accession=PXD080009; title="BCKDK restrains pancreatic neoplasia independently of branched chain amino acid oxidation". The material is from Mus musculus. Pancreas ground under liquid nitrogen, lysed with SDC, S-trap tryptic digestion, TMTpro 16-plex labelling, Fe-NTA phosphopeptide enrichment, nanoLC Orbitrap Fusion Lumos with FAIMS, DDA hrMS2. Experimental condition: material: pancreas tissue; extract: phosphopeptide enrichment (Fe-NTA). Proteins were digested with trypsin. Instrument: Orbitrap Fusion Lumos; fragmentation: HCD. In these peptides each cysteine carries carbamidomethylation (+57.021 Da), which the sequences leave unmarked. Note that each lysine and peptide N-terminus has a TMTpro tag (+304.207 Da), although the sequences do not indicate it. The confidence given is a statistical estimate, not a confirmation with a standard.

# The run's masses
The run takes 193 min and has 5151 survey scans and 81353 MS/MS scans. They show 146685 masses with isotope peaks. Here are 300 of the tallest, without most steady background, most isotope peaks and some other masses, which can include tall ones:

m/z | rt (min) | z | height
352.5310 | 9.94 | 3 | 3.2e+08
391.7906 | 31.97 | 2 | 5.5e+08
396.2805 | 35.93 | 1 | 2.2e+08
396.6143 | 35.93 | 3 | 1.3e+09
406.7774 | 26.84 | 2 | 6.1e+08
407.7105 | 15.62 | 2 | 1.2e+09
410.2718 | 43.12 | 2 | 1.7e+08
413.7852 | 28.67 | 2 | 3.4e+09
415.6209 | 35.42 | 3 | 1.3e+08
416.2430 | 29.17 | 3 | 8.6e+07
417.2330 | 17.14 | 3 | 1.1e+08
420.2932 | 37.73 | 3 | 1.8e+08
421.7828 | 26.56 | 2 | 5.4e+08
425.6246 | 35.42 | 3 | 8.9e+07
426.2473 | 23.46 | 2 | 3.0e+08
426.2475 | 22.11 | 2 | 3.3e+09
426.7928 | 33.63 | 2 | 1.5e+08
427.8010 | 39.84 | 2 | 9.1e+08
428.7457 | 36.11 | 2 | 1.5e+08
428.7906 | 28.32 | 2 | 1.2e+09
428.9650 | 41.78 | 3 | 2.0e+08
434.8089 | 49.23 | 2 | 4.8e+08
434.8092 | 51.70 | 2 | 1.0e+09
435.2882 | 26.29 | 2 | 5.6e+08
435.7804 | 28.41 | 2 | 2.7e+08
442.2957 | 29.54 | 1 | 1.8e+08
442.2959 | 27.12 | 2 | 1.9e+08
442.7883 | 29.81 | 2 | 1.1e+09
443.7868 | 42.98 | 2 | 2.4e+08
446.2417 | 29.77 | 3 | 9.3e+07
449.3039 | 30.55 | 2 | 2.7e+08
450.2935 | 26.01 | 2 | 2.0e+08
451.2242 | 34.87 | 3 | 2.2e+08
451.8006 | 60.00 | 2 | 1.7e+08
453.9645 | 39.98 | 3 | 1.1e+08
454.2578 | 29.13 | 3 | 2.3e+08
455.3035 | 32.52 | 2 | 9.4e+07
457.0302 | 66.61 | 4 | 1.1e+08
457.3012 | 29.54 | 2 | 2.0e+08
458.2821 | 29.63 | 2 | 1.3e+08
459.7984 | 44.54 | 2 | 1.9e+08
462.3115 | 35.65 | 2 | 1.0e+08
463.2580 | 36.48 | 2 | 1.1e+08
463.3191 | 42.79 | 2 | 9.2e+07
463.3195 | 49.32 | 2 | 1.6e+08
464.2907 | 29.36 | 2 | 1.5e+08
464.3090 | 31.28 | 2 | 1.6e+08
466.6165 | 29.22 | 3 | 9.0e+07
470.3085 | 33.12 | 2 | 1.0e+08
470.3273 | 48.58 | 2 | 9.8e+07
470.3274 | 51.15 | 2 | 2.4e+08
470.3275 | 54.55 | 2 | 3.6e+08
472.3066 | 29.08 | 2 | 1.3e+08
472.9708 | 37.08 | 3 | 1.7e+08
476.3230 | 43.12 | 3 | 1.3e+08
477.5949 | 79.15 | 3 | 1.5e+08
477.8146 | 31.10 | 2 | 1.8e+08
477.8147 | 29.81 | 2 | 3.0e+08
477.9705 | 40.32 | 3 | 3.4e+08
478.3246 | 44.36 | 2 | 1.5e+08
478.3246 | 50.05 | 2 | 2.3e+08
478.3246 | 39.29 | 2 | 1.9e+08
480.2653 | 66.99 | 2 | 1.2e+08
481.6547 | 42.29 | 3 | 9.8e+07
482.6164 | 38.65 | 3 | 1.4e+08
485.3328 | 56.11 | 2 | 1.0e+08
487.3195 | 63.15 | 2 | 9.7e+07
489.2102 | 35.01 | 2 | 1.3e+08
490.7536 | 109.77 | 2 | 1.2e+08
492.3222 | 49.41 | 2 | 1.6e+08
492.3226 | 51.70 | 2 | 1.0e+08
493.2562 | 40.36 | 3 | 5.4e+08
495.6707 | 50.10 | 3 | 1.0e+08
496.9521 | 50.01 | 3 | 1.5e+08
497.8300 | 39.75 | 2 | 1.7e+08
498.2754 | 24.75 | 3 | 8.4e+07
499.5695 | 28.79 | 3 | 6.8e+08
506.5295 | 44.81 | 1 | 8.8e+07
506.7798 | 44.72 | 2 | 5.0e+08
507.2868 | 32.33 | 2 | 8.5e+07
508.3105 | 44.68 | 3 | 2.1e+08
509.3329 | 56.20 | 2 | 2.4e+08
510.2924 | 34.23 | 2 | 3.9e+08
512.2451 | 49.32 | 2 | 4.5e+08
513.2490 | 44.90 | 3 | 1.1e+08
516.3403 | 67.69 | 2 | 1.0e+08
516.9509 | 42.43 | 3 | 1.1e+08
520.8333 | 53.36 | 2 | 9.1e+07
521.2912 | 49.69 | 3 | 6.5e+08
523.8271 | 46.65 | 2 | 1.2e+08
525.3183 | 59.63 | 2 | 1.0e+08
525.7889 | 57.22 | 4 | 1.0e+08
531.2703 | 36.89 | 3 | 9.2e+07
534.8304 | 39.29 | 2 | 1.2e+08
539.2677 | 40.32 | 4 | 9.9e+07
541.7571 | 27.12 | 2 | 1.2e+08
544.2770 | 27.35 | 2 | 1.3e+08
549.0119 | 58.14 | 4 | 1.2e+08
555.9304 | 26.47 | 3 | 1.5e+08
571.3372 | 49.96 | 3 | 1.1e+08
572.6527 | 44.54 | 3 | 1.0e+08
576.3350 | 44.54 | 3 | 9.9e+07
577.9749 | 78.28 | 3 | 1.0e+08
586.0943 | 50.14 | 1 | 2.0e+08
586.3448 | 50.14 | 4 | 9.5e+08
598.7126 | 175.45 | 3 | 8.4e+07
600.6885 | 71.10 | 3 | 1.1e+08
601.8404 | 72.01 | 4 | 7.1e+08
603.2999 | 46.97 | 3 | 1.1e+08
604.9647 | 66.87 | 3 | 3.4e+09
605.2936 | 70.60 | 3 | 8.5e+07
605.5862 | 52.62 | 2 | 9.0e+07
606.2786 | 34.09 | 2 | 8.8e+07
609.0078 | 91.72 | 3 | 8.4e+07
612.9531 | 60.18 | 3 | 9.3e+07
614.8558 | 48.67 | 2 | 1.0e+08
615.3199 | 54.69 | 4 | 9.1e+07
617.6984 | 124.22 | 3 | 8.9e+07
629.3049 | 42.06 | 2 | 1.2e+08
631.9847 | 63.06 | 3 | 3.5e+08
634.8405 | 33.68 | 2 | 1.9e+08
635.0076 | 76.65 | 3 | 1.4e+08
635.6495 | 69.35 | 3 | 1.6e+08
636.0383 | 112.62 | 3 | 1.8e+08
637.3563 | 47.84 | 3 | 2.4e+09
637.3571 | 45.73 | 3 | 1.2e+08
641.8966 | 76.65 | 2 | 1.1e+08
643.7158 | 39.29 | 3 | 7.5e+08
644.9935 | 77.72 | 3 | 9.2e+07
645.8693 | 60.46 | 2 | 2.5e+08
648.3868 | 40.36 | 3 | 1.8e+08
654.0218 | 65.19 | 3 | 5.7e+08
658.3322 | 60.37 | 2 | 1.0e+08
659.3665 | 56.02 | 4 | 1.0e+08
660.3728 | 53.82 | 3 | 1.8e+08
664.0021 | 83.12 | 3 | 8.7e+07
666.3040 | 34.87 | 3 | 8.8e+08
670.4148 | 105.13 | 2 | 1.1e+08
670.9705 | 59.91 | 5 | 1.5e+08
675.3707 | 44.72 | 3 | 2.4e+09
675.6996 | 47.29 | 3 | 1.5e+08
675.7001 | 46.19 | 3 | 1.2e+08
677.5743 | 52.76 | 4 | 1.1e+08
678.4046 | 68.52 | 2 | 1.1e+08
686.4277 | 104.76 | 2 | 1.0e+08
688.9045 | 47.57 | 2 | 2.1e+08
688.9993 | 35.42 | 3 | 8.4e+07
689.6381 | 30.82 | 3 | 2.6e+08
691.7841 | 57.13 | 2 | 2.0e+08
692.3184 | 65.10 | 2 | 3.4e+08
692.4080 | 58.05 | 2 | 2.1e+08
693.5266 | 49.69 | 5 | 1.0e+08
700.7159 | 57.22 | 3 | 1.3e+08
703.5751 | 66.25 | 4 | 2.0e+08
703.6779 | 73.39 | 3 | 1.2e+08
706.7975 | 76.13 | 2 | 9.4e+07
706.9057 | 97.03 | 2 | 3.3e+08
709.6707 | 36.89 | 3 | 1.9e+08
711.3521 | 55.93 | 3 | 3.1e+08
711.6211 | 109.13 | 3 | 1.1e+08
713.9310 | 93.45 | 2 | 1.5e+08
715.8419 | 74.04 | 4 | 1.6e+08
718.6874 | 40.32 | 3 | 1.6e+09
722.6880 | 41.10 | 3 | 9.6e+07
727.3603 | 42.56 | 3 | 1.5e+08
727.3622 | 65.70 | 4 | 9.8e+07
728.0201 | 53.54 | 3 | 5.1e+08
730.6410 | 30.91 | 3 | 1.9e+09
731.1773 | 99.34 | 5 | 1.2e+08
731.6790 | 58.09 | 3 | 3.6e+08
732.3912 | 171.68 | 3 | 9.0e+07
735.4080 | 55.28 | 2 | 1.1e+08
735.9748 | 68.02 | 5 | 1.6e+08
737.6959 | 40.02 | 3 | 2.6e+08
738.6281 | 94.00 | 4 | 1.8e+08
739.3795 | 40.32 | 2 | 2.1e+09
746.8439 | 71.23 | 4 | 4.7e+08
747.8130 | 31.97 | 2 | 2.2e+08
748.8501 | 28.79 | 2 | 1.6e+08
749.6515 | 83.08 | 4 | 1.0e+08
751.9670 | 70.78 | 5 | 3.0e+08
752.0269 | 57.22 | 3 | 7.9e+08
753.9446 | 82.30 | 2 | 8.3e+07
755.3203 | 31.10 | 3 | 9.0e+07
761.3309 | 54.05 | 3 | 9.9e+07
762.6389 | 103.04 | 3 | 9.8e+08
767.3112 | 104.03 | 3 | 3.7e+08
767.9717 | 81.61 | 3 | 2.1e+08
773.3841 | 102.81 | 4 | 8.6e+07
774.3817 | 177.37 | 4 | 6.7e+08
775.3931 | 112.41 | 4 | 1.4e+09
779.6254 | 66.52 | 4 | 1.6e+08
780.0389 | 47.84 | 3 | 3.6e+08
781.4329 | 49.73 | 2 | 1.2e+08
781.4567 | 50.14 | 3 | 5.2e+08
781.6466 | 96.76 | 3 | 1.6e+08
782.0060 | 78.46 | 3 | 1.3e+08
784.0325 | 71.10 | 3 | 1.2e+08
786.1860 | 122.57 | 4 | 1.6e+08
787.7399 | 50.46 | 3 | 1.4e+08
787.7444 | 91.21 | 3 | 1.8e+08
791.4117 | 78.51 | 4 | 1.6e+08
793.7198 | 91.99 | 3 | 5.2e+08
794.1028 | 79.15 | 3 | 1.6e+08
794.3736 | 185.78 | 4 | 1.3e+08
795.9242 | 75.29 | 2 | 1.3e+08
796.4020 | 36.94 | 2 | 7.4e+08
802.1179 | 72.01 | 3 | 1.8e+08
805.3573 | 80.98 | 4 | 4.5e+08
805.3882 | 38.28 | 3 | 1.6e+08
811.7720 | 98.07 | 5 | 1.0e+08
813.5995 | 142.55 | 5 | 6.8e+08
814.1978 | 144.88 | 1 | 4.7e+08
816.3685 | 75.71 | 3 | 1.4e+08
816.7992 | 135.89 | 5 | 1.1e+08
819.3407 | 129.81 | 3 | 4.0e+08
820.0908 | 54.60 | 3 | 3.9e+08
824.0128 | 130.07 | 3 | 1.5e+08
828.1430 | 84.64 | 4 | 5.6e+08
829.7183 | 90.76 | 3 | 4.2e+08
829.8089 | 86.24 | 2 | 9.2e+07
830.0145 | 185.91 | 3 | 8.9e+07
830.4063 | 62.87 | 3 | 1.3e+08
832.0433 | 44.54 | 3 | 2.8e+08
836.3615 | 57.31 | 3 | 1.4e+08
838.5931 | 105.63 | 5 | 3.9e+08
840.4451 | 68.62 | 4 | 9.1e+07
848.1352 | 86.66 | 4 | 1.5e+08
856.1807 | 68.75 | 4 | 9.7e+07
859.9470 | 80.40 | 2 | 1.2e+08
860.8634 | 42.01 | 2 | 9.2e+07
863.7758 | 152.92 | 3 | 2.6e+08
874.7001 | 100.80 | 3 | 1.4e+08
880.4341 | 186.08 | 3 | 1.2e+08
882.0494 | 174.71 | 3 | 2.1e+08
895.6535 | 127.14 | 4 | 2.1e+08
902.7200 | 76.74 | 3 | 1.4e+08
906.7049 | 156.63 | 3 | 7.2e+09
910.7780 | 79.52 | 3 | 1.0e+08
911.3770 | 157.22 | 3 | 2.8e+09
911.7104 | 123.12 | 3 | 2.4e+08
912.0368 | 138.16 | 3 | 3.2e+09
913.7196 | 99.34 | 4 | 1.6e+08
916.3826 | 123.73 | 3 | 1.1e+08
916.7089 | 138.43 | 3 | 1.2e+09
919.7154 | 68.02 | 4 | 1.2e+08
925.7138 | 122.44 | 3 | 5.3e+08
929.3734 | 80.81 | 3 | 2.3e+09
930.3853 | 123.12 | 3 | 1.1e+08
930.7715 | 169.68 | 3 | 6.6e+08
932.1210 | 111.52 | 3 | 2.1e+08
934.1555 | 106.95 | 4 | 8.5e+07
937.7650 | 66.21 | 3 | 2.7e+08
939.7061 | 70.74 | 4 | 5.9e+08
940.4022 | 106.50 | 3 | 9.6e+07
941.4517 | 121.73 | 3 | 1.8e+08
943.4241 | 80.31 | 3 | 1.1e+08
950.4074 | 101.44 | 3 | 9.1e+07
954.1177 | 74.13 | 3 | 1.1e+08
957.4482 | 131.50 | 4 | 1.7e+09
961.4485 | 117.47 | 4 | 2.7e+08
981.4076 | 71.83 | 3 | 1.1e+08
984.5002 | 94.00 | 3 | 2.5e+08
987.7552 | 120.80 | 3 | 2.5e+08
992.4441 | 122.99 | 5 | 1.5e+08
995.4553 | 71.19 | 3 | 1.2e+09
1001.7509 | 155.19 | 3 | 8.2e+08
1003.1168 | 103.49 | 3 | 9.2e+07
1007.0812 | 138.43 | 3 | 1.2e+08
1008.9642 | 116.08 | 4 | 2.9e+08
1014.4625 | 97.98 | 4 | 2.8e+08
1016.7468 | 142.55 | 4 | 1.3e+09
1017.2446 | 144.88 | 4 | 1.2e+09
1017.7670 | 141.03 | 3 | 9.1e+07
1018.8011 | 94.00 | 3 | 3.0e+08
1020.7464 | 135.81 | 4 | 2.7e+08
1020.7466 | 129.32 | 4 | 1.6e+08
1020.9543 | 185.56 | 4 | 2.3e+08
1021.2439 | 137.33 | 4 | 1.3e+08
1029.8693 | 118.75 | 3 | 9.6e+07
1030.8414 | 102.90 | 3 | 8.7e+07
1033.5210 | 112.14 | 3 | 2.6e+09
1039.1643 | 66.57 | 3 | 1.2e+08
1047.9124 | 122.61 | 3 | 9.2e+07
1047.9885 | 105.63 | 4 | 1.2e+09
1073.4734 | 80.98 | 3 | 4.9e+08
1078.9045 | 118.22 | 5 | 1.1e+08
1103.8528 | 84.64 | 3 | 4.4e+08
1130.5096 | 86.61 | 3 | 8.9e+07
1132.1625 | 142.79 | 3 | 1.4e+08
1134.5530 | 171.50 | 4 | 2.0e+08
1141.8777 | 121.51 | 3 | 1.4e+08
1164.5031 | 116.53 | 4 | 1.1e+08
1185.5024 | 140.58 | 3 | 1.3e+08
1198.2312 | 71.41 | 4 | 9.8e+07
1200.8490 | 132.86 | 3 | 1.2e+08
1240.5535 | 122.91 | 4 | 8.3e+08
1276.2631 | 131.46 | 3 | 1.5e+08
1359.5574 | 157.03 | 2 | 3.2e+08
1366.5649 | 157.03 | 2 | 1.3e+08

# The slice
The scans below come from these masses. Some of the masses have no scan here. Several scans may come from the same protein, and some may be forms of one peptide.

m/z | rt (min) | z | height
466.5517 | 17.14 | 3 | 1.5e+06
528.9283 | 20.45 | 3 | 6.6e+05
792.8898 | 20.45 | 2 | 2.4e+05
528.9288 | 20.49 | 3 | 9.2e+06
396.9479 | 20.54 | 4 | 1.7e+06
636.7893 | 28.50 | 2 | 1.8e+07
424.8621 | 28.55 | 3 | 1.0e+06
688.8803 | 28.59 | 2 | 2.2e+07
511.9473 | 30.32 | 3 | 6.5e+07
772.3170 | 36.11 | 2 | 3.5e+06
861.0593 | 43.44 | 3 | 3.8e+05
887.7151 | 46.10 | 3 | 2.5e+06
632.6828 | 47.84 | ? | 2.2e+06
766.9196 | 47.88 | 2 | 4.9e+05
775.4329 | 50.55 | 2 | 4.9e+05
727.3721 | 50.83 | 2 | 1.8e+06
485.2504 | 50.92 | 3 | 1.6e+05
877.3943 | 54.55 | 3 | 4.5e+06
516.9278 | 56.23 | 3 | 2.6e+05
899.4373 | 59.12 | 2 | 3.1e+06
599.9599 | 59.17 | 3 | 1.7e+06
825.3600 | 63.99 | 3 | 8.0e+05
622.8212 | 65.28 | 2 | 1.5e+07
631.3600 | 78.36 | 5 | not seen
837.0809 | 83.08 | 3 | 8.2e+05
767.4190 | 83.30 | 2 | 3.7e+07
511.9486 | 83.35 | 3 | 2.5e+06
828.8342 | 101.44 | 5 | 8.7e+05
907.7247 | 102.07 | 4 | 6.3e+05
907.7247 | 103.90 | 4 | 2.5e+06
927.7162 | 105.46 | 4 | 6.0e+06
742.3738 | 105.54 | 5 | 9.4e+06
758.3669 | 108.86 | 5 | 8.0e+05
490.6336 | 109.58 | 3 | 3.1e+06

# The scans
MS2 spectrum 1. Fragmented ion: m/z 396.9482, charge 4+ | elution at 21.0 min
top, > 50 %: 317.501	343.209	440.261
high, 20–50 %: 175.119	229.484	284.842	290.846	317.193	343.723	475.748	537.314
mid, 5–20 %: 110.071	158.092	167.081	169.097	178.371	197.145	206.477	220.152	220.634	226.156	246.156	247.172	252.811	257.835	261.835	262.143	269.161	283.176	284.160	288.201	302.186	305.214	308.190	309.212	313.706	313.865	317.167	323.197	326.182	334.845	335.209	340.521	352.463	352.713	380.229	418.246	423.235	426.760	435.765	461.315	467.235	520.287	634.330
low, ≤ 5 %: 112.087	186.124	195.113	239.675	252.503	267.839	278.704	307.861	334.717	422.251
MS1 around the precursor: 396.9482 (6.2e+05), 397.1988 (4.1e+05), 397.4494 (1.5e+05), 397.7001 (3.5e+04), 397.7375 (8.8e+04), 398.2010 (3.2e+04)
Possible sequences: {"RRS[+79.9663]PS[+79.9663]PPPAR": 0.99}
From: Serine/arginine repetitive matrix protein 1 (Srrm1, Q52KI8)
Assignments: y1 = 175.119, y2 = 246.156, y3 = 343.209, y4 = 440.261, y4++ = 220.634, y5 = 537.314, y5++ = 269.161, b1 = 461.315, b2++ = 309.212, b2+++ = 206.477, b3+++ = 262.143, y1-NH3 = 158.092, y3-NH3 = 326.182, y4-H2O = 422.251, y4-NH3 = 423.235, y5-NH3 = 520.287, b3-H3PO4++ = 343.723, b5-H3PO4++ = 475.748, int PA = 169.097, int PP = 195.113, immonium R-NH3 = 112.087, tag ion = 305.214

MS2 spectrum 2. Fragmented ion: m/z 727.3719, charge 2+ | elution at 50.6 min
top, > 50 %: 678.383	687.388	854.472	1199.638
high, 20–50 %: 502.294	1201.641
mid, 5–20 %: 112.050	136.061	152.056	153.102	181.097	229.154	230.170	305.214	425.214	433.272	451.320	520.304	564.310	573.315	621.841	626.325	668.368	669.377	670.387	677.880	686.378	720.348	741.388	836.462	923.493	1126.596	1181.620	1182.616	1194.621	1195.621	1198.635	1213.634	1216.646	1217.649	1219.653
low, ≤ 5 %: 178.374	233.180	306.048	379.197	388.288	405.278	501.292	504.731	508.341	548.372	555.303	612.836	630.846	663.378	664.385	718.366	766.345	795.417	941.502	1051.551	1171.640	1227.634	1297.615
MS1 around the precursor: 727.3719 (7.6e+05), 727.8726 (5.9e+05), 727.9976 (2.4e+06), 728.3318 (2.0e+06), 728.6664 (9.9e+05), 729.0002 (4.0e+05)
Possible sequences: {"QS[+79.9663]PSPSTRPI": 0.98}
From: Serine/arginine repetitive matrix protein 1 (Srrm1, Q52KI8)
Assignments: y2 = 229.154, y6 = 670.387, y8 = 854.472, b1 = 433.272, y8-H2O = 836.462, y9-H3PO4 = 923.493, b2-H3PO4 = 502.294, b4-H3PO4 = 686.378, b4-H2O = 766.345, b8-H3PO4++ = 564.310, b9-H3PO4++ = 612.836, a1 = 405.278, prec-H3PO4++ = 678.383, prec-H2O++ = 718.366, int PSPSTR = 626.325, tag ion = 305.214

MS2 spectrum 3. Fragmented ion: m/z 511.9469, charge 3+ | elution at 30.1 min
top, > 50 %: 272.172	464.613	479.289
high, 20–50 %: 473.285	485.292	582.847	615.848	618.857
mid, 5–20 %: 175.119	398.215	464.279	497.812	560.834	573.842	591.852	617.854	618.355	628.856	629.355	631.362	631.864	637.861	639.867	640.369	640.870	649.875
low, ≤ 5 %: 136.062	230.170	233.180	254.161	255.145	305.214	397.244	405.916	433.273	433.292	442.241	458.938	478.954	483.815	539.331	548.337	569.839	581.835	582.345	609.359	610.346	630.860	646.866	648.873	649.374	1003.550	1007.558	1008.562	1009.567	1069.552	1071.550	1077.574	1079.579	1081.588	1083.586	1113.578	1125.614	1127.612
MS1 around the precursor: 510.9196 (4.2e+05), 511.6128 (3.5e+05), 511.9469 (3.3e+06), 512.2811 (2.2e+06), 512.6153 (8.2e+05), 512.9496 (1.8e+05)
Possible sequences: {"QKETS[+79.9663]PR": 0.90}
From: Serine/arginine repetitive matrix protein 1 (Srrm1, Q52KI8)
Assignments: y1 = 175.119, y2 = 272.172, b1 = 433.273, b2++ = 433.292, b3++ = 497.812, b4++ = 548.337, y2-H2O = 254.161, y2-NH3 = 255.145, y4-H3PO4 = 442.241, b4-H2O++ = 539.331, b5-H3PO4++ = 582.847, prec-H3PO4+++ = 479.289, tag ion = 305.214

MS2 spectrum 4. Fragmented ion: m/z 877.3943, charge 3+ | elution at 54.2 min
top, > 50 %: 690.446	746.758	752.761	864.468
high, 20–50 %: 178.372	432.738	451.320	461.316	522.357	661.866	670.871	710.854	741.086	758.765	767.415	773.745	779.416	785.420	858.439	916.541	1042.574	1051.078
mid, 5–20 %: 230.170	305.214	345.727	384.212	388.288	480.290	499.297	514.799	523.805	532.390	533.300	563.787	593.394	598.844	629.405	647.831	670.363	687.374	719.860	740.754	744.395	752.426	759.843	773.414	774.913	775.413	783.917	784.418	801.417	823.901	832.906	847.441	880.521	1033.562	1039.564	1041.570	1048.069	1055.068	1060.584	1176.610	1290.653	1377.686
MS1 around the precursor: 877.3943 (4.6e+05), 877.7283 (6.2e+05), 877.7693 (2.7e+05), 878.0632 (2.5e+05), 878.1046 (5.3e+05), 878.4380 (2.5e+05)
Possible sequences: {"RVS[+79.9663]SSRS[+79.9663]VS[+79.9663]GS[+79.9663]PEPAAK": 0.35, "RVSS[+79.9663]SRS[+79.9663]VS[+79.9663]GS[+79.9663]PEPAAK": 0.25, "RVSSS[+79.9663]RS[+79.9663]VS[+79.9663]GS[+79.9663]PEPAAK": 0.25, "none of these": 0.15}
Same sequence; the site is what is uncertain.
From: Serine/arginine repetitive matrix protein 1 (Srrm1, Q52KI8)
Assignments for the first candidate: y1 = 451.320, y2 = 522.357, y3 = 593.394, y4 = 690.446, y4++ = 345.727, y6 = 916.541, b1 = 461.316, b3-H3PO4 = 629.405, b6-H3PO4++ = 480.290, b7-H3PO4++ = 563.787, a2 = 532.390, tag ion = 305.214

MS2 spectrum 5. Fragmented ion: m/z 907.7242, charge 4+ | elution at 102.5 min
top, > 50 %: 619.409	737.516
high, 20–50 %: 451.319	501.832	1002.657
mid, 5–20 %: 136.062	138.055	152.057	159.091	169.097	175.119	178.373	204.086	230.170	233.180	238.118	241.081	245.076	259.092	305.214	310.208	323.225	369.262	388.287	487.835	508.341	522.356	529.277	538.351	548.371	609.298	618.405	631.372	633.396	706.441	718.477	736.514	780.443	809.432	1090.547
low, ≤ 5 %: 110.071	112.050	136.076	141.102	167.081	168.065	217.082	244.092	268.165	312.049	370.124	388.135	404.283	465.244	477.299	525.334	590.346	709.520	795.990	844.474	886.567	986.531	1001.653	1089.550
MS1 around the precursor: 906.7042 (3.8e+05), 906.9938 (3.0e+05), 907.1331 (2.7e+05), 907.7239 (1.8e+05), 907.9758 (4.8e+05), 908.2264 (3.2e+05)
Possible sequences: {"KPPAPPS[+79.9663]PVQSQS[+79.9663]PSTNWSPAVPAK": 0.60, "KPPAPPS[+79.9663]PVQS[+79.9663]QSPSTNWSPAVPAK": 0.15, "KPPAPPS[+79.9663]PVQSQSPSTNWS[+79.9663]PAVPAK": 0.10, "none of these": 0.15}
Same sequence; the site is what is uncertain.
From: Serine/arginine repetitive matrix protein 1 (Srrm1, Q52KI8)
Assignments for the first candidate: y1 = 451.319, y2 = 522.356, y3 = 619.409, y3++ = 310.208, y4 = 718.477, y6 = 886.567, b1 = 737.516, b1++ = 369.262, b4 = 1002.657, b4++ = 501.832, b9++ = 780.443, b10++ = 844.474, b7-H3PO4++ = 633.396, b13-H3PO4++ = 986.531, a1 = 709.520, int PA-CO = 141.102, int PA = 169.097, int PAV = 268.165, immonium W = 159.091, tag ion = 305.214

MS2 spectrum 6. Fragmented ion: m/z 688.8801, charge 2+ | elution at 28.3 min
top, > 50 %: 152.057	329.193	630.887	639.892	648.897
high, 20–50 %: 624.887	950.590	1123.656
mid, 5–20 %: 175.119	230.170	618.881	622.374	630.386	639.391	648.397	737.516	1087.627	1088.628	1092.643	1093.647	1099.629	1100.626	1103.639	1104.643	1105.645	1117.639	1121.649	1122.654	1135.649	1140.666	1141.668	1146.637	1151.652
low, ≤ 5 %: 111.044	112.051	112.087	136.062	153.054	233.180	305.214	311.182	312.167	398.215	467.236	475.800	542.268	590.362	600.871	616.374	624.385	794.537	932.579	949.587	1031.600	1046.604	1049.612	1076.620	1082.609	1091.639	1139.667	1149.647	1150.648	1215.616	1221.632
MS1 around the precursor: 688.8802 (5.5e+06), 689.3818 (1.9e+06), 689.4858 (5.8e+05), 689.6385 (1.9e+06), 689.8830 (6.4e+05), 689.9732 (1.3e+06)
Possible sequences: {"KGSS[+79.9663]PGR": 0.95}
From: Serine/arginine repetitive matrix protein 1 (Srrm1, Q52KI8)
Assignments: y1 = 175.119, y3 = 329.193, b1 = 737.516, b2 = 794.537, y3-H2O = 311.182, y3-NH3 = 312.167, y4-H3PO4 = 398.215, y6-H3PO4 = 542.268, b4-H3PO4 = 950.590, b4-H3PO4++ = 475.800, prec-H3PO4++ = 639.892, immonium R-NH3 = 112.087, tag ion = 305.214

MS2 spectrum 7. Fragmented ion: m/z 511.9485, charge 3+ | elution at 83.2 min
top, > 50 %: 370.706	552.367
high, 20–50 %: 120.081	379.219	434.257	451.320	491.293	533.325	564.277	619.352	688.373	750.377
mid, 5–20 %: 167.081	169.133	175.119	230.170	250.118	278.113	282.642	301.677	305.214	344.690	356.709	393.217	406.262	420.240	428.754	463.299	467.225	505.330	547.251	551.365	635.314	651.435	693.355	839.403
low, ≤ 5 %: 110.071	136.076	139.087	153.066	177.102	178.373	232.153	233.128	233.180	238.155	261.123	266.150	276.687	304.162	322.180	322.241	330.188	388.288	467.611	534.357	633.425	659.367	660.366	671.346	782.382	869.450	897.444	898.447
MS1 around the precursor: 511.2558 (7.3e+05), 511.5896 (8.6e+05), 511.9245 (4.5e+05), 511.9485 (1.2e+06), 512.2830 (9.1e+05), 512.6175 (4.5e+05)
Possible sequences: {"WQS[+79.9663]PVTK": 0.99}
From: Serine/arginine repetitive matrix protein 1 (Srrm1, Q52KI8)
Assignments: y1 = 451.320, y2 = 552.367, y2++ = 276.687, y3 = 651.435, b1 = 491.293, b2 = 619.352, y2-H2O = 534.357, y3-H2O = 633.425, b3-H3PO4 = 688.373, a1 = 463.299, tag ion = 305.214

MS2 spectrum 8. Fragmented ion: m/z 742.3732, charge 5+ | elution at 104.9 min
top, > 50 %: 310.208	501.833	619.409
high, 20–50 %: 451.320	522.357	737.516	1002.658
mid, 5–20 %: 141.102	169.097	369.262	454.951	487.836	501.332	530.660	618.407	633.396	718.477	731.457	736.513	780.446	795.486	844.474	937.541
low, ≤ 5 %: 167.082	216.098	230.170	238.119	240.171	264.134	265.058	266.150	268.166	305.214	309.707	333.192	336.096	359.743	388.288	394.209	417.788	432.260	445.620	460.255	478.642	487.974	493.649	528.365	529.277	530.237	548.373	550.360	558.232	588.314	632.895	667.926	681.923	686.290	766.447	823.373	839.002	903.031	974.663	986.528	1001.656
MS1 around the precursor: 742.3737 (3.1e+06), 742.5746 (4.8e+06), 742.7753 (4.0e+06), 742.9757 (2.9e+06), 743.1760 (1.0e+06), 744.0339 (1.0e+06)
Possible sequences: {"KPPAPPS[+79.9663]PVQSQS[+79.9663]PSTNWS[+79.9663]PAVPAK": 0.75, "KPPAPPS[+79.9663]PVQSQSPS[+79.9663]TNWS[+79.9663]PAVPAK": 0.05, "KPPAPPS[+79.9663]PVQSQS[+79.9663]PS[+79.9663]TNWSPAVPAK": 0.05}
Same sequence; the site is what is uncertain.
From: Serine/arginine repetitive matrix protein 1 (Srrm1, Q52KI8)
Assignments for the first candidate: y1 = 451.320, y2 = 522.357, y3 = 619.409, y3++ = 310.208, y4 = 718.477, y4++ = 359.743, b1 = 737.516, b1++ = 369.262, b2++ = 417.788, b4 = 1002.658, b4++ = 501.833, b5++ = 550.360, b9++ = 780.446, b10++ = 844.474, b7-H3PO4++ = 633.396, b8-H3PO4++ = 681.923, b9-H3PO4++ = 731.457, b10-H3PO4++ = 795.486, b11-H3PO4++ = 839.002, b12-H3PO4++ = 903.031, b13-H3PO4++ = 986.528, a4 = 974.663, int PA-CO = 141.102, int PA = 169.097, int QS = 216.098, int PS[+79.9663] = 265.058, int PPA = 266.150, int PAV = 268.166, int S[+79.9663]PA = 336.096, int PPAPP = 460.255, int PPS[+79.9663]PV = 558.232, int PPS[+79.9663]PVQ = 686.290, tag ion = 305.214

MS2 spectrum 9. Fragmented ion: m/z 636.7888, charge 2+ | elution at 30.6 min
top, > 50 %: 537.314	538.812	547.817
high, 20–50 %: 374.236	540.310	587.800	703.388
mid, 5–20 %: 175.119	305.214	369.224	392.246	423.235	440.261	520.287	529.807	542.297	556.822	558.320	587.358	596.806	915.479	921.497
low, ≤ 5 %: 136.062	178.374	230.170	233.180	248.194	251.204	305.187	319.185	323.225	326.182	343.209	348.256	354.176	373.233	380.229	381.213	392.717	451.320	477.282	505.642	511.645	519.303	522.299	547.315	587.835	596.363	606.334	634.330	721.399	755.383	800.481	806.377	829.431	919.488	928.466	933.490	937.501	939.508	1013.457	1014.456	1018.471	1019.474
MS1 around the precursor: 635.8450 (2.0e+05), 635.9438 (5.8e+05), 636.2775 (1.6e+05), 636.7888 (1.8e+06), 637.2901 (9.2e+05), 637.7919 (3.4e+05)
Compared with scan 1, this peptide measures about 312.20 Da lighter. Recurring here: scan 1's y1, y3, y4 and y5.
Possible sequences: {"S[+79.9663]PS[+79.9663]PPPAR": 0.99}
From: Serine/arginine repetitive matrix protein 1 (Srrm1, Q52KI8)
Assignments: y1 = 175.119, y3 = 343.209, y4 = 440.261, y5 = 537.314, y3-NH3 = 326.182, y4-NH3 = 423.235, y5-NH3 = 520.287, y6-H3PO4 = 606.334, y7-H3PO4 = 703.388, prec-H3PO4++ = 587.800, tag ion = 305.214

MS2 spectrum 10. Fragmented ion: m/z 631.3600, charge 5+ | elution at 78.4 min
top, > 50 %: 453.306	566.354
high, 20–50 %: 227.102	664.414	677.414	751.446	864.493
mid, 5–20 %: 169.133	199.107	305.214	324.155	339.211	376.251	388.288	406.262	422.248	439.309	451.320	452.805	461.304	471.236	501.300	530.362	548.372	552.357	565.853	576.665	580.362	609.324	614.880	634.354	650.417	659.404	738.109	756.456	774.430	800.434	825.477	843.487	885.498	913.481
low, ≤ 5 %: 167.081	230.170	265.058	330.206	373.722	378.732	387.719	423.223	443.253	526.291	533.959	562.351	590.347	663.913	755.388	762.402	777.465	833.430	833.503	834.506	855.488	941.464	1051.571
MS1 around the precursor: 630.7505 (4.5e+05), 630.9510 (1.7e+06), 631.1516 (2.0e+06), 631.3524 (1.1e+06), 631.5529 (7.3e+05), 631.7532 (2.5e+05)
Possible sequences: {"APKPEPVPEPKEPS[+79.9663]PEK": 0.99}
From: Serine/arginine repetitive matrix protein 1 (Srrm1, Q52KI8)
Assignments: y1 = 451.320, y2 = 580.362, y3 = 677.414, y3++ = 339.211, y5 = 941.464, y5++ = 471.236, y8++ = 800.434, y8+++ = 533.959, y10++ = 913.481, y10+++ = 609.324, b1 = 376.251, b3++ = 453.306, b5++ = 566.354, b6++ = 614.880, b7++ = 664.414, b9++ = 777.465, b12+++ = 738.109, y2-H2O = 562.351, y3-H2O = 659.404, y3-H2O++ = 330.206, y4-H3PO4++ = 373.722, y5-H3PO4 = 843.487, y5-H3PO4++ = 422.248, y8-H3PO4++ = 751.446, y10-H3PO4++ = 864.493, int PE-CO = 199.107, int PE = 227.102, int PS[+79.9663] = 265.058, int PEP = 324.155, int PEPV = 423.223, int PK = 530.362, int PKPE = 756.456, int PEPKE = 885.498, tag ion = 305.214

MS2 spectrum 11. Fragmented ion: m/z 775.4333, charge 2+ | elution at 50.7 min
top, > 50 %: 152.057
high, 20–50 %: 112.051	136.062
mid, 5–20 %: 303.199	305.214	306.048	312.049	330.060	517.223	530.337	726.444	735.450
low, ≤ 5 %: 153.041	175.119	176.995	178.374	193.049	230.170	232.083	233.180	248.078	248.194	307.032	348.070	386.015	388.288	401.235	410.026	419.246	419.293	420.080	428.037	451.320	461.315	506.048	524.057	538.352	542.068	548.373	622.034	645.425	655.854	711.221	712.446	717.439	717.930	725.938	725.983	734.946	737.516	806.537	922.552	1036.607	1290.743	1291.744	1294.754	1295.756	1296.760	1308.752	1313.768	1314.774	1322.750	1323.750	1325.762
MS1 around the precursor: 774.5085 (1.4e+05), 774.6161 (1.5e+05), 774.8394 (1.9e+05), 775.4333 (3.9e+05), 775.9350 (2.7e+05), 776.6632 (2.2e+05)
Possible sequences: {"RS[+79.9663]PSLSSK": 0.90}
From: Serine/arginine repetitive matrix protein 1 (Srrm1, Q52KI8)
Assignments: y1 = 451.320, y2 = 538.352, y6 = 922.552, b1 = 461.315, b2-H3PO4 = 530.337, prec-H3PO4++ = 726.444, tag ion = 305.214

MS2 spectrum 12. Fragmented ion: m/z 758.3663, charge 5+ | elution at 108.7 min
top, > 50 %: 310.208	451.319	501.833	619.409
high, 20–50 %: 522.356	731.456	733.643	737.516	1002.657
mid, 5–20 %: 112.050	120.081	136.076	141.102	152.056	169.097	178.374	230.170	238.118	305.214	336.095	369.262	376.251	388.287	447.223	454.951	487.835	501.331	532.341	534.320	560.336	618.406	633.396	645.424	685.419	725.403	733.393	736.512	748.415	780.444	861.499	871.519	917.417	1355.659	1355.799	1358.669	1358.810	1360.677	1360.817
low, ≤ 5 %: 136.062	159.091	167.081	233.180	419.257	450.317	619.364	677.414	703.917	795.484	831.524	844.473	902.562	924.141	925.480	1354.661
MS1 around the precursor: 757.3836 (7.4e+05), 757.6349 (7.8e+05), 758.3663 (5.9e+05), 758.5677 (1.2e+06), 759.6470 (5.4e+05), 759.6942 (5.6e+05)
Possible sequences: {"KPPAPPS[+79.9663]PVQSQS[+79.9663]PS[+79.9663]TNWS[+79.9663]PAVPAK": 0.35, "KPPAPPS[+79.9663]PVQSQS[+79.9663]PST[+79.9663]NWS[+79.9663]PAVPAK": 0.20, "KPPAPPS[+79.9663]PVQS[+79.9663]QS[+79.9663]PSTNWS[+79.9663]PAVPAK": 0.15, "none of these": 0.30}
Same sequence; the site is what is uncertain.
From: Serine/arginine repetitive matrix protein 1 (Srrm1, Q52KI8), if the peptide is right
Assignments for the first candidate: y1 = 451.319, y2 = 522.356, y3 = 619.409, y3++ = 310.208, b1 = 737.516, b1++ = 369.262, b4 = 1002.657, b4++ = 501.833, b9++ = 780.444, b10++ = 844.473, b7-H3PO4++ = 633.396, b9-H3PO4++ = 731.456, b10-H3PO4++ = 795.484, int PA-CO = 141.102, int PA = 169.097, int S[+79.9663]PA = 336.095, immonium W = 159.091, tag ion = 305.214

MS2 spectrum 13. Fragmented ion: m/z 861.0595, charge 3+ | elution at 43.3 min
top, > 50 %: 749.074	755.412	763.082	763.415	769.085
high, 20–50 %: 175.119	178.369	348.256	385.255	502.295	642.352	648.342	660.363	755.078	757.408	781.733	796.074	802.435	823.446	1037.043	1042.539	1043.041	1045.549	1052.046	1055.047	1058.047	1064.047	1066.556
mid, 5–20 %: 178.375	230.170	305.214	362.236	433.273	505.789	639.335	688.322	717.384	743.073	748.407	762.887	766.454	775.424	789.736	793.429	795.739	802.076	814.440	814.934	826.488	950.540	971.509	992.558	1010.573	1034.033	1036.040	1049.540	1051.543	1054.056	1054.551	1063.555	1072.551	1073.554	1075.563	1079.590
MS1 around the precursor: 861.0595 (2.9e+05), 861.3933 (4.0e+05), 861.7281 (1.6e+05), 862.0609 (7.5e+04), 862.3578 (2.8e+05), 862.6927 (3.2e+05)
Possible sequences: {"GAS[+79.9663]AS[+79.9663]PQGRQS[+79.9663]PSPSTRPIR": 0.50, "GAS[+79.9663]ASPQGRQS[+79.9663]PS[+79.9663]PSTRPIR": 0.15, "GASAS[+79.9663]PQGRQS[+79.9663]PS[+79.9663]PSTRPIR": 0.05, "GAS[+79.9663]AS[+79.9663]PQGRQSPS[+79.9663]PSTRPIR": 0.05, "none of these": 0.25}
Same sequence; the site is what is uncertain.
From: Serine/arginine repetitive matrix protein 1 (Srrm1, Q52KI8), if the peptide is right
Assignments for the first candidate: y1 = 175.119, y3 = 385.255, y7 = 826.488, y9 = 1010.573, y9++ = 505.789, b1 = 362.236, b2 = 433.273, y9-H2O = 992.558, y10-H3PO4 = 1079.590, y15-H3PO4++ = 823.446, b3-H3PO4 = 502.295, tag ion = 305.214

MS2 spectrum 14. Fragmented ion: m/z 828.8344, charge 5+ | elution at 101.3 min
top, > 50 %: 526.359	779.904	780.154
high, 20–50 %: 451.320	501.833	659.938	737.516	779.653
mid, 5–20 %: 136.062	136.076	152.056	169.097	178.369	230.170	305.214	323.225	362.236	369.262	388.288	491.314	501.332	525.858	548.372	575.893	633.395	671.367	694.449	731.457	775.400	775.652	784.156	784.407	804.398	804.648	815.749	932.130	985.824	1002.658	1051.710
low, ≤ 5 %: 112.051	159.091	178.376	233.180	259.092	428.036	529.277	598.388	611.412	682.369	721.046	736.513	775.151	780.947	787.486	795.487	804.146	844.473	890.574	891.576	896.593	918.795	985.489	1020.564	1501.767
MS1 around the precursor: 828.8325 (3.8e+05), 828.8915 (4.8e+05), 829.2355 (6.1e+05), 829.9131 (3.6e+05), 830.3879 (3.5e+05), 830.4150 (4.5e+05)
Possible sequences: {"KPPAPPS[+79.9663]PVQSQS[+79.9663]PSTNWS[+79.9663]PAVPAKK": 0.60, "KPPAPPS[+79.9663]PVQSQSPS[+79.9663]TNWS[+79.9663]PAVPAKK": 0.15, "KPPAPPS[+79.9663]PVQS[+79.9663]QSPSTNWS[+79.9663]PAVPAKK": 0.10, "KPPAPPS[+79.9663]PVQSQSPST[+79.9663]NWS[+79.9663]PAVPAKK": 0.05}
Same sequence; the site is what is uncertain.
From: Serine/arginine repetitive matrix protein 1 (Srrm1, Q52KI8)
Assignments for the first candidate: y1 = 451.320, y4 = 1051.710, y4++ = 526.359, y5++ = 575.893, y6++ = 611.412, y7++ = 659.938, b1 = 737.516, b1++ = 369.262, b4 = 1002.658, b4++ = 501.833, b10++ = 844.473, y8-H3PO4++ = 694.449, y9-H3PO4++ = 787.486, b7-H3PO4++ = 633.395, b9-H3PO4++ = 731.457, b10-H3PO4++ = 795.487, immonium W = 159.091, tag ion = 305.214

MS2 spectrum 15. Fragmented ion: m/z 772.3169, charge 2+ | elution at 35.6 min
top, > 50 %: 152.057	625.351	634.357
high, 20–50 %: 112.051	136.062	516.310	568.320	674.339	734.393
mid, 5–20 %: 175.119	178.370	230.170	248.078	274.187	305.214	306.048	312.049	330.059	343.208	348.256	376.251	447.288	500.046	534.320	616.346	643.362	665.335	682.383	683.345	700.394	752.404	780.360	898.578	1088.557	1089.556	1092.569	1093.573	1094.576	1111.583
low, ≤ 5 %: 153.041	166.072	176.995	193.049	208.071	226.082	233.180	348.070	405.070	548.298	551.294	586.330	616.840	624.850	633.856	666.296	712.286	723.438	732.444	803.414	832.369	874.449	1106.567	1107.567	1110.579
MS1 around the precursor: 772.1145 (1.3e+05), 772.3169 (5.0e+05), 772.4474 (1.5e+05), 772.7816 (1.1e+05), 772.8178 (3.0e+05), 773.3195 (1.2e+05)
Possible sequences: {"AAS[+79.9663]PS[+79.9663]PQS[+79.9663]VR": 0.99}
From: Serine/arginine repetitive matrix protein 1 (Srrm1, Q52KI8)
Assignments: y1 = 175.119, y2 = 274.187, y5 = 666.296, b1 = 376.251, b2 = 447.288, y3-H3PO4 = 343.208, y5-H3PO4 = 568.320, y7-H3PO4 = 832.369, b3-H3PO4 = 516.310, b5-H3PO4 = 780.360, a1 = 348.256, tag ion = 305.214

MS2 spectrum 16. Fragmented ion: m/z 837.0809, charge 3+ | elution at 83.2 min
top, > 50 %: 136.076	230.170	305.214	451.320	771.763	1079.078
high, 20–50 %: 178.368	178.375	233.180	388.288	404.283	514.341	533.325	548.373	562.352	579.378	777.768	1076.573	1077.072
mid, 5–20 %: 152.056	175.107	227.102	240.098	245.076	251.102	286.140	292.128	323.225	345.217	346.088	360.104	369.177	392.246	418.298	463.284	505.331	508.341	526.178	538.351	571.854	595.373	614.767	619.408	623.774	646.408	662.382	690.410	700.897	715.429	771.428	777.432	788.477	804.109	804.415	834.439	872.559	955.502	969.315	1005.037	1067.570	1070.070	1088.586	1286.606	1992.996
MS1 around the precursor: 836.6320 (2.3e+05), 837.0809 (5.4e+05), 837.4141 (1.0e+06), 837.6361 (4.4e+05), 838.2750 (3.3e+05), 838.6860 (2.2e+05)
Possible sequences: {"VELS[+79.9663]ES[+79.9663]EEDKGSK": 0.99}
From: Serine/arginine repetitive matrix protein 1 (Srrm1, Q52KI8)
Assignments: y1 = 451.320, y2 = 538.351, y3 = 595.373, y4++ = 514.341, y5++ = 571.854, y7++ = 700.897, b1 = 404.283, b2 = 533.325, b3 = 646.408, b4-H3PO4 = 715.429, a2 = 505.331, prec-H3PO4+++ = 804.415, tag ion = 305.214

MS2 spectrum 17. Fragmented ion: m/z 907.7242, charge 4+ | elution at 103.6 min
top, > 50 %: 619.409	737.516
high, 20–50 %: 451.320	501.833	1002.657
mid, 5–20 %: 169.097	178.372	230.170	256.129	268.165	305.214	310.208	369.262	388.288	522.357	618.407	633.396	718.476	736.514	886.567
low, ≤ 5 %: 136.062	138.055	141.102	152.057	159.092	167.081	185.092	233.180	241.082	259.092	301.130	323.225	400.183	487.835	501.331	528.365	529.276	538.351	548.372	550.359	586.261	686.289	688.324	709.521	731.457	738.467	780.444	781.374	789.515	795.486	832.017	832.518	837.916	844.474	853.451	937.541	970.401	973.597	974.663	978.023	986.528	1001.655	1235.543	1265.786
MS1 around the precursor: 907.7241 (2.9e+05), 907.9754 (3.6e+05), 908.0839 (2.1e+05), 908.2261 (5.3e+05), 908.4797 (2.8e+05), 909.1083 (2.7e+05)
Possible sequences: {"KPPAPPS[+79.9663]PVQSQS[+79.9663]PSTNWSPAVPAK": 0.85, "KPPAPPS[+79.9663]PVQS[+79.9663]QSPSTNWSPAVPAK": 0.10}
Same sequence; the site is what is uncertain.
From: Serine/arginine repetitive matrix protein 1 (Srrm1, Q52KI8)
Assignments for the first candidate: y1 = 451.320, y2 = 522.357, y3 = 619.409, y3++ = 310.208, y4 = 718.476, y5 = 789.515, y6 = 886.567, y7 = 973.597, b1 = 737.516, b1++ = 369.262, b4 = 1002.657, b4++ = 501.833, b5++ = 550.359, b9++ = 780.444, b10++ = 844.474, b7-H3PO4 = 1265.786, b7-H3PO4++ = 633.396, b9-H3PO4++ = 731.457, b10-H3PO4++ = 795.486, b13-H3PO4++ = 986.528, a1 = 709.521, a4 = 974.663, int PA-CO = 141.102, int PS-H2O = 167.081, int PA = 169.097, int PS = 185.092, int SPA = 256.129, int PAV = 268.165, int NW = 301.130, int PSTN = 400.183, int PSTNW = 586.261, int PPS[+79.9663]PVQ = 686.289, immonium W = 159.092, tag ion = 305.214

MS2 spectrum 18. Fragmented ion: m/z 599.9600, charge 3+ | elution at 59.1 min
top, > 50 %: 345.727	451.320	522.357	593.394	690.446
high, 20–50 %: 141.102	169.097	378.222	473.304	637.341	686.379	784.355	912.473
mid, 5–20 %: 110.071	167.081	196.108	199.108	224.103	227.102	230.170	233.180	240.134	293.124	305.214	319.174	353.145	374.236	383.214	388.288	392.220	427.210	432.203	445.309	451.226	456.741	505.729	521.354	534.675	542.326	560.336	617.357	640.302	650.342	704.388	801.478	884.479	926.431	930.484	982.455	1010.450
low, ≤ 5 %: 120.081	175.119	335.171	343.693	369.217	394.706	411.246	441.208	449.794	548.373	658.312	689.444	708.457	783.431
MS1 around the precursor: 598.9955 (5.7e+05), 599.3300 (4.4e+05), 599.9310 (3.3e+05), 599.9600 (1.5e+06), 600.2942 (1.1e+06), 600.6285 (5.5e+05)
Possible sequences: {"S[+79.9663]VSGS[+79.9663]PEPAAK": 0.99}
From: Serine/arginine repetitive matrix protein 1 (Srrm1, Q52KI8)
Assignments: y1 = 451.320, y2 = 522.357, y3 = 593.394, y4 = 690.446, y4++ = 345.727, b3 = 658.312, y5-H2O = 801.478, b2-H3PO4 = 473.304, b3-H3PO4 = 560.336, b3-H2O = 640.302, b4-H3PO4 = 617.357, b5-H3PO4 = 784.355, b7-H3PO4 = 1010.450, int PA-CO = 141.102, int PA = 169.097, int PE-CO = 199.108, int PE = 227.102, int PAA = 240.134, tag ion = 305.214

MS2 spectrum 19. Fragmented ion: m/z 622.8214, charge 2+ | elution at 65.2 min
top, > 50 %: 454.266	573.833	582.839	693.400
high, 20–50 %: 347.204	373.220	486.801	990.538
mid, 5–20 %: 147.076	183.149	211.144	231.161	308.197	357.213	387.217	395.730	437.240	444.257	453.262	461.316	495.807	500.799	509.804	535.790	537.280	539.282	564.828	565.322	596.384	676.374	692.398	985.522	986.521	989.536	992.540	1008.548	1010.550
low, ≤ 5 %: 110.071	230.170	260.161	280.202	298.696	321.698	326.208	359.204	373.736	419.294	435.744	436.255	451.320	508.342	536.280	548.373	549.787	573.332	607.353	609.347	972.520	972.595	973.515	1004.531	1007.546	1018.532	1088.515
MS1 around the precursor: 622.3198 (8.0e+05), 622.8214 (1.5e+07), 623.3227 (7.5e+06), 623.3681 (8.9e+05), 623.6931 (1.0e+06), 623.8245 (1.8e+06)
Possible sequences: {"RYS[+79.9663]PPIQ": 0.98}
From: Serine/arginine repetitive matrix protein 1 (Srrm1, Q52KI8)
Assignments: y1 = 147.076, y2 = 260.161, y3 = 357.213, y4 = 454.266, b1 = 461.316, b6++ = 549.787, y4-H2O = 436.255, y4-NH3 = 437.240, b2-NH3 = 607.353, b3-H3PO4 = 693.400, b4-H3PO4++ = 395.730, b5-H3PO4++ = 444.257, b6-H3PO4++ = 500.799, a2 = 596.384, prec-H3PO4++ = 573.833, int PI-CO = 183.149, int PI = 211.144, int PPI = 308.197

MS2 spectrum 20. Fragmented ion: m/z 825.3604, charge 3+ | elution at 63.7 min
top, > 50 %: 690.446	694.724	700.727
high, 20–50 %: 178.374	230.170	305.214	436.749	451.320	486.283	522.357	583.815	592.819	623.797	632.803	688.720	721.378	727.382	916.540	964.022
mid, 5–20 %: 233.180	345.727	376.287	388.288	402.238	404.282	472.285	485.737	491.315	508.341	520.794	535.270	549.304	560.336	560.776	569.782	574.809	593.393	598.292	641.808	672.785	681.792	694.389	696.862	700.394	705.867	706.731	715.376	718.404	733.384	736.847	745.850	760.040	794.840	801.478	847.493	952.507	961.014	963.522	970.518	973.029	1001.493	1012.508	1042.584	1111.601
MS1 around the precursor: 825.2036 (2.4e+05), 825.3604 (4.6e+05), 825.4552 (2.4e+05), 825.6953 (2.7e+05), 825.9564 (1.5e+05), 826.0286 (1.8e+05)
Compared with scan 18, the neutral mass is about 676.20 Da heavier. The peaks in common include that scan's y1, y2, y3, y4 and y4++.
Possible sequences: {"VSS[+79.9663]SRS[+79.9663]VS[+79.9663]GS[+79.9663]PEPAAK": 0.55, "VSSS[+79.9663]RS[+79.9663]VS[+79.9663]GS[+79.9663]PEPAAK": 0.40}
Same sequence; the site is what is uncertain.
From: Serine/arginine repetitive matrix protein 1 (Srrm1, Q52KI8)
Assignments for the first candidate: y1 = 451.320, y2 = 522.357, y3 = 593.393, y4 = 690.446, y4++ = 345.727, y6 = 916.540, b1 = 404.282, b2 = 491.315, y5-H2O = 801.478, y8-H3PO4 = 1042.584, b3-H3PO4 = 560.336, b5-H3PO4++ = 402.238, b6-H3PO4++ = 485.737, b7-H3PO4++ = 535.270, a1 = 376.287, tag ion = 305.214

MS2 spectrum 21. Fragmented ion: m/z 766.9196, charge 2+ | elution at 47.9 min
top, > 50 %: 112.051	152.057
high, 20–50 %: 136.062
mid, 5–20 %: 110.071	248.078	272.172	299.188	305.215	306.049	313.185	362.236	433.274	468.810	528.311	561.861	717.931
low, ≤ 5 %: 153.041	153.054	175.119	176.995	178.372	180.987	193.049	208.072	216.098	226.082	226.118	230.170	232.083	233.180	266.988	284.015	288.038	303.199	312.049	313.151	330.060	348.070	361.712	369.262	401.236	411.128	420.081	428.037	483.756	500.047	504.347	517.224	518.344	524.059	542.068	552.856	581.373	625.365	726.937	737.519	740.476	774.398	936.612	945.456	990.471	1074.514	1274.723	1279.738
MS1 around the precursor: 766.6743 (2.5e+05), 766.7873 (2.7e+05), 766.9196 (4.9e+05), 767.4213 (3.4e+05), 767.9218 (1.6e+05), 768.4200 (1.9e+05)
Possible sequences: {"KAQVS[+79.9663]PQS": 0.70, "KAQVSPQS[+79.9663]": 0.20}
Same sequence; the site is what is uncertain.
From: Serine/arginine repetitive matrix protein 1 (Srrm1, Q52KI8)
Assignments for the first candidate: b1 = 737.519, b3 = 936.612, b4++ = 518.344, y2-H2O = 216.098, y3-H2O = 313.151, b5-H3PO4++ = 552.856, prec-H3PO4++ = 717.931, tag ion = 305.215

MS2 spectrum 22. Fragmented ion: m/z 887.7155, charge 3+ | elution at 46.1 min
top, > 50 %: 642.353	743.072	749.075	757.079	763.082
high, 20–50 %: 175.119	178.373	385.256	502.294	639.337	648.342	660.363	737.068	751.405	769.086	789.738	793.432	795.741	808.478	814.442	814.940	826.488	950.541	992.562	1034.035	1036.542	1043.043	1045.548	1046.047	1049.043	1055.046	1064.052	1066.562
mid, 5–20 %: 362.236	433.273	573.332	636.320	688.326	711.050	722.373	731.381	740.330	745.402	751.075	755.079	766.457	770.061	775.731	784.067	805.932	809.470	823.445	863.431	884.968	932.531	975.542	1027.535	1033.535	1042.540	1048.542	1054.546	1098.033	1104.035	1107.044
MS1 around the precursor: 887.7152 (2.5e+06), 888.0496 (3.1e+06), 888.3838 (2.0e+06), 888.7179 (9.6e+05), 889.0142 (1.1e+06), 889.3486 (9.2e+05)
Possible sequences: {"GAS[+79.9663]AS[+79.9663]PQGRQS[+79.9663]PS[+79.9663]PSTRPIR": 0.85, "none of these": 0.15}
From: Serine/arginine repetitive matrix protein 1 (Srrm1, Q52KI8)
Assignments: y1 = 175.119, y3 = 385.256, y7 = 826.488, b1 = 362.236, b2 = 433.273, y7-H2O = 808.478, y7-NH3 = 809.470, y9-H3PO4 = 992.562, y15-H3PO4++ = 863.431, b3-H3PO4 = 502.294, b4-H3PO4 = 573.332, b5-H3PO4 = 740.330

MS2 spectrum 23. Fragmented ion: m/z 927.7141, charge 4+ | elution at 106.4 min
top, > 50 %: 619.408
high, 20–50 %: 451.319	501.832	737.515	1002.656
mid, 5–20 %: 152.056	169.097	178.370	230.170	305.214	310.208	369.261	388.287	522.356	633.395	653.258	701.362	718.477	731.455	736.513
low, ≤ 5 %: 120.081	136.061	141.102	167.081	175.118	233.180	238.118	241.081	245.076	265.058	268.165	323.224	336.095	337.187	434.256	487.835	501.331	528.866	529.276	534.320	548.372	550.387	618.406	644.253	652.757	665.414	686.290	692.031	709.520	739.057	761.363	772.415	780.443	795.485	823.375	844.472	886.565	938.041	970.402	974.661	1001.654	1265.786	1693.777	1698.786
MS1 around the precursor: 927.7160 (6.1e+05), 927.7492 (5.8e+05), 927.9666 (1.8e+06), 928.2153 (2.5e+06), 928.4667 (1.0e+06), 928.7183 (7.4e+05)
Against scan 17, the neutral mass is about 79.96 Da heavier. Shared peaks include that scan's b9++, b10++, y1, y2, y3, y3++, y4 and y6.
Possible sequences: {"KPPAPPS[+79.9663]PVQSQS[+79.9663]PSTNWS[+79.9663]PAVPAK": 0.50, "KPPAPPS[+79.9663]PVQSQSPS[+79.9663]TNWS[+79.9663]PAVPAK": 0.10, "KPPAPPS[+79.9663]PVQSQS[+79.9663]PS[+79.9663]TNWSPAVPAK": 0.05, "KPPAPPS[+79.9663]PVQS[+79.9663]QSPSTNWS[+79.9663]PAVPAK": 0.05, "none of these": 0.30}
Same sequence; the site is what is uncertain.
From: Serine/arginine repetitive matrix protein 1 (Srrm1, Q52KI8), if the peptide is right
Assignments for the first candidate: y1 = 451.319, y2 = 522.356, y3 = 619.408, y3++ = 310.208, y4 = 718.477, y6 = 886.565, b1 = 737.515, b1++ = 369.261, b4 = 1002.656, b4++ = 501.832, b9++ = 780.443, b10++ = 844.472, b7-H3PO4 = 1265.786, b7-H3PO4++ = 633.395, b9-H3PO4++ = 731.455, b10-H3PO4++ = 795.485, a1 = 709.520, a4 = 974.661, int PA-CO = 141.102, int PA = 169.097, int PS[+79.9663] = 265.058, int PAV = 268.165, int S[+79.9663]PA = 336.095, int PPS[+79.9663]PVQ = 686.290, tag ion = 305.214

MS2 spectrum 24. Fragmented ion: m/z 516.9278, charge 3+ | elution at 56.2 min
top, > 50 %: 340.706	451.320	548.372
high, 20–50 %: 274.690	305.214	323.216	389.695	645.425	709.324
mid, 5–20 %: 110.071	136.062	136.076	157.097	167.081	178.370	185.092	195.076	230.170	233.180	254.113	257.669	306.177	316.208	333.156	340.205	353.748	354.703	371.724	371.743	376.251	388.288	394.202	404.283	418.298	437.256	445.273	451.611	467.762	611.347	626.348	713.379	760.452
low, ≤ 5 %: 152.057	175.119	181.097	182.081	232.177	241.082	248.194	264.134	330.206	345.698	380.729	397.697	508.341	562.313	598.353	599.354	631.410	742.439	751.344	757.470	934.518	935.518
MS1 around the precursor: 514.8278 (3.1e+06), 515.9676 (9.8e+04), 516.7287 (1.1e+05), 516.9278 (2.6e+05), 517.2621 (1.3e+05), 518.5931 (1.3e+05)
Possible sequences: {"AS[+79.9663]PS[+79.9663]PPPK": 0.99}
From: Serine/arginine repetitive matrix protein 1 (Srrm1, Q52KI8)
Assignments: y1 = 451.320, y2 = 548.372, y2++ = 274.690, y3 = 645.425, y3++ = 323.216, y4++ = 371.743, b1 = 376.251, b2-H3PO4 = 445.273, b4-H3PO4 = 709.324, tag ion = 305.214

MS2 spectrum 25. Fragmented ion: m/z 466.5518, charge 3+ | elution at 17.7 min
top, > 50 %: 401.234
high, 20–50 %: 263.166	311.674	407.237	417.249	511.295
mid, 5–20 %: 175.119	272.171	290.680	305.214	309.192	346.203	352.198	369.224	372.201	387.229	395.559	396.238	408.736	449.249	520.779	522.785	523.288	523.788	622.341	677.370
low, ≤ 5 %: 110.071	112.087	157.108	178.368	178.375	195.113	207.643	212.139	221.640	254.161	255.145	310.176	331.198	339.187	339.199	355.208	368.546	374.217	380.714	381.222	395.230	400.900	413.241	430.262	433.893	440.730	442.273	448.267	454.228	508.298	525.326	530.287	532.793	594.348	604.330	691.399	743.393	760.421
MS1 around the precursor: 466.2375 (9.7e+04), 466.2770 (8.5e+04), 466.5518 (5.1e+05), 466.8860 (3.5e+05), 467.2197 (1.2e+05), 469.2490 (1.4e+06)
Possible sequences: {"HS[+79.9663]PS[+79.9663]PRPR": 0.90}
From: Serine/arginine repetitive matrix protein 1 (Srrm1, Q52KI8)
Assignments: y1 = 175.119, y2 = 272.171, y4 = 525.326, y4++ = 263.166, b1 = 442.273, b1++ = 221.640, y1-H2O = 157.108, y2-H2O = 254.161, y2-NH3 = 255.145, y4-NH3 = 508.298, y5-H3PO4 = 594.348, y6-H3PO4 = 691.399, y6-H3PO4++ = 346.203, b2-H3PO4 = 511.295, prec-H3PO4+++ = 433.893, immonium H = 110.071, immonium R-NH3 = 112.087, tag ion = 305.214

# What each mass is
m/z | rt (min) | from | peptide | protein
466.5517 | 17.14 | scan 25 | HS[+79.9663]PS[+79.9663]PRPR | Srrm1
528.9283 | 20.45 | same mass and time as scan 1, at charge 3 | RRS[+79.9663]PS[+79.9663]PPPAR | Srrm1
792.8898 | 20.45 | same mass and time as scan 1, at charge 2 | RRS[+79.9663]PS[+79.9663]PPPAR | Srrm1
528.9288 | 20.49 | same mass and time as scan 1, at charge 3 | RRS[+79.9663]PS[+79.9663]PPPAR | Srrm1
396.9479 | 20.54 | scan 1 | RRS[+79.9663]PS[+79.9663]PPPAR | Srrm1
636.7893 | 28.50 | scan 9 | S[+79.9663]PS[+79.9663]PPPAR | Srrm1
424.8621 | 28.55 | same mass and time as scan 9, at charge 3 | S[+79.9663]PS[+79.9663]PPPAR | Srrm1
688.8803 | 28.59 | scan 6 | KGSS[+79.9663]PGR | Srrm1
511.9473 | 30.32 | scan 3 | QKETS[+79.9663]PR | Srrm1
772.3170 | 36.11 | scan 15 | AAS[+79.9663]PS[+79.9663]PQS[+79.9663]VR | Srrm1
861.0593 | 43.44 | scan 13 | GAS[+79.9663]AS[+79.9663]PQGRQS[+79.9663]PSPSTRPIR (only a guess) | Srrm1, if the peptide is right
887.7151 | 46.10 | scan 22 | GAS[+79.9663]AS[+79.9663]PQGRQS[+79.9663]PS[+79.9663]PSTRPIR | Srrm1
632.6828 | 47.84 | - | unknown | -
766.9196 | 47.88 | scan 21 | KAQVS[+79.9663]PQS (site uncertain) | Srrm1
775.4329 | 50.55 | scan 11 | RS[+79.9663]PSLSSK | Srrm1
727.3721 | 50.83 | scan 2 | QS[+79.9663]PSPSTRPI | Srrm1
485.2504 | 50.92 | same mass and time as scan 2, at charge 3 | QS[+79.9663]PSPSTRPI | Srrm1
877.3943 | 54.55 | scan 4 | RVS[+79.9663]SSRS[+79.9663]VS[+79.9663]GS[+79.9663]PEPAAK (site uncertain) | Srrm1
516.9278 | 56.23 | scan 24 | AS[+79.9663]PS[+79.9663]PPPK | Srrm1
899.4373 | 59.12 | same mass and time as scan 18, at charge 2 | S[+79.9663]VSGS[+79.9663]PEPAAK | Srrm1
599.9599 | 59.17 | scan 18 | S[+79.9663]VSGS[+79.9663]PEPAAK | Srrm1
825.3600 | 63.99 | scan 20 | VSS[+79.9663]SRS[+79.9663]VS[+79.9663]GS[+79.9663]PEPAAK (site uncertain) | Srrm1
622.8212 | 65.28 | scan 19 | RYS[+79.9663]PPIQ | Srrm1
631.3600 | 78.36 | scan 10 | APKPEPVPEPKEPS[+79.9663]PEK | Srrm1
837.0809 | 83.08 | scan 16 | VELS[+79.9663]ES[+79.9663]EEDKGSK | Srrm1
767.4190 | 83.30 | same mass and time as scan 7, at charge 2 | WQS[+79.9663]PVTK | Srrm1
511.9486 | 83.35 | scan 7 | WQS[+79.9663]PVTK | Srrm1
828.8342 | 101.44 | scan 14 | KPPAPPS[+79.9663]PVQSQS[+79.9663]PSTNWS[+79.9663]PAVPAKK (site uncertain) | Srrm1
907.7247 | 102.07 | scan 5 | KPPAPPS[+79.9663]PVQSQS[+79.9663]PSTNWSPAVPAK (site uncertain) | Srrm1
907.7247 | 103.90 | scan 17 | KPPAPPS[+79.9663]PVQSQS[+79.9663]PSTNWSPAVPAK (site uncertain) | Srrm1
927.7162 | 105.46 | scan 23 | KPPAPPS[+79.9663]PVQSQS[+79.9663]PSTNWS[+79.9663]PAVPAK (uncertain) | Srrm1, if the peptide is right
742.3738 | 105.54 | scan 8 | KPPAPPS[+79.9663]PVQSQS[+79.9663]PSTNWS[+79.9663]PAVPAK (site uncertain) | Srrm1
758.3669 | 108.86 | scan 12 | KPPAPPS[+79.9663]PVQSQS[+79.9663]PS[+79.9663]TNWS[+79.9663]PAVPAK (only a guess) | Srrm1, if the peptide is right
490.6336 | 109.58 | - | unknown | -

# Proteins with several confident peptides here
- Scans 1, 2, 3, 4, 5, 6, 7, 8, 9, 10, 11, 14, 15, 16, 17, 18, 19, 20, 21, 22, 24 and 25: 20 peptides of Serine/arginine repetitive matrix protein 1 (Srrm1, Q52KI8). These scans cover residues 247-263, 458-470, 535-541, 548-554, 559-568, 614-620, 644-651, 671-678, 681-687, 701-708, 721-740, 777-829 and 939-946 of its 946 residues. Scans 12, 13 and 23 may belong here too.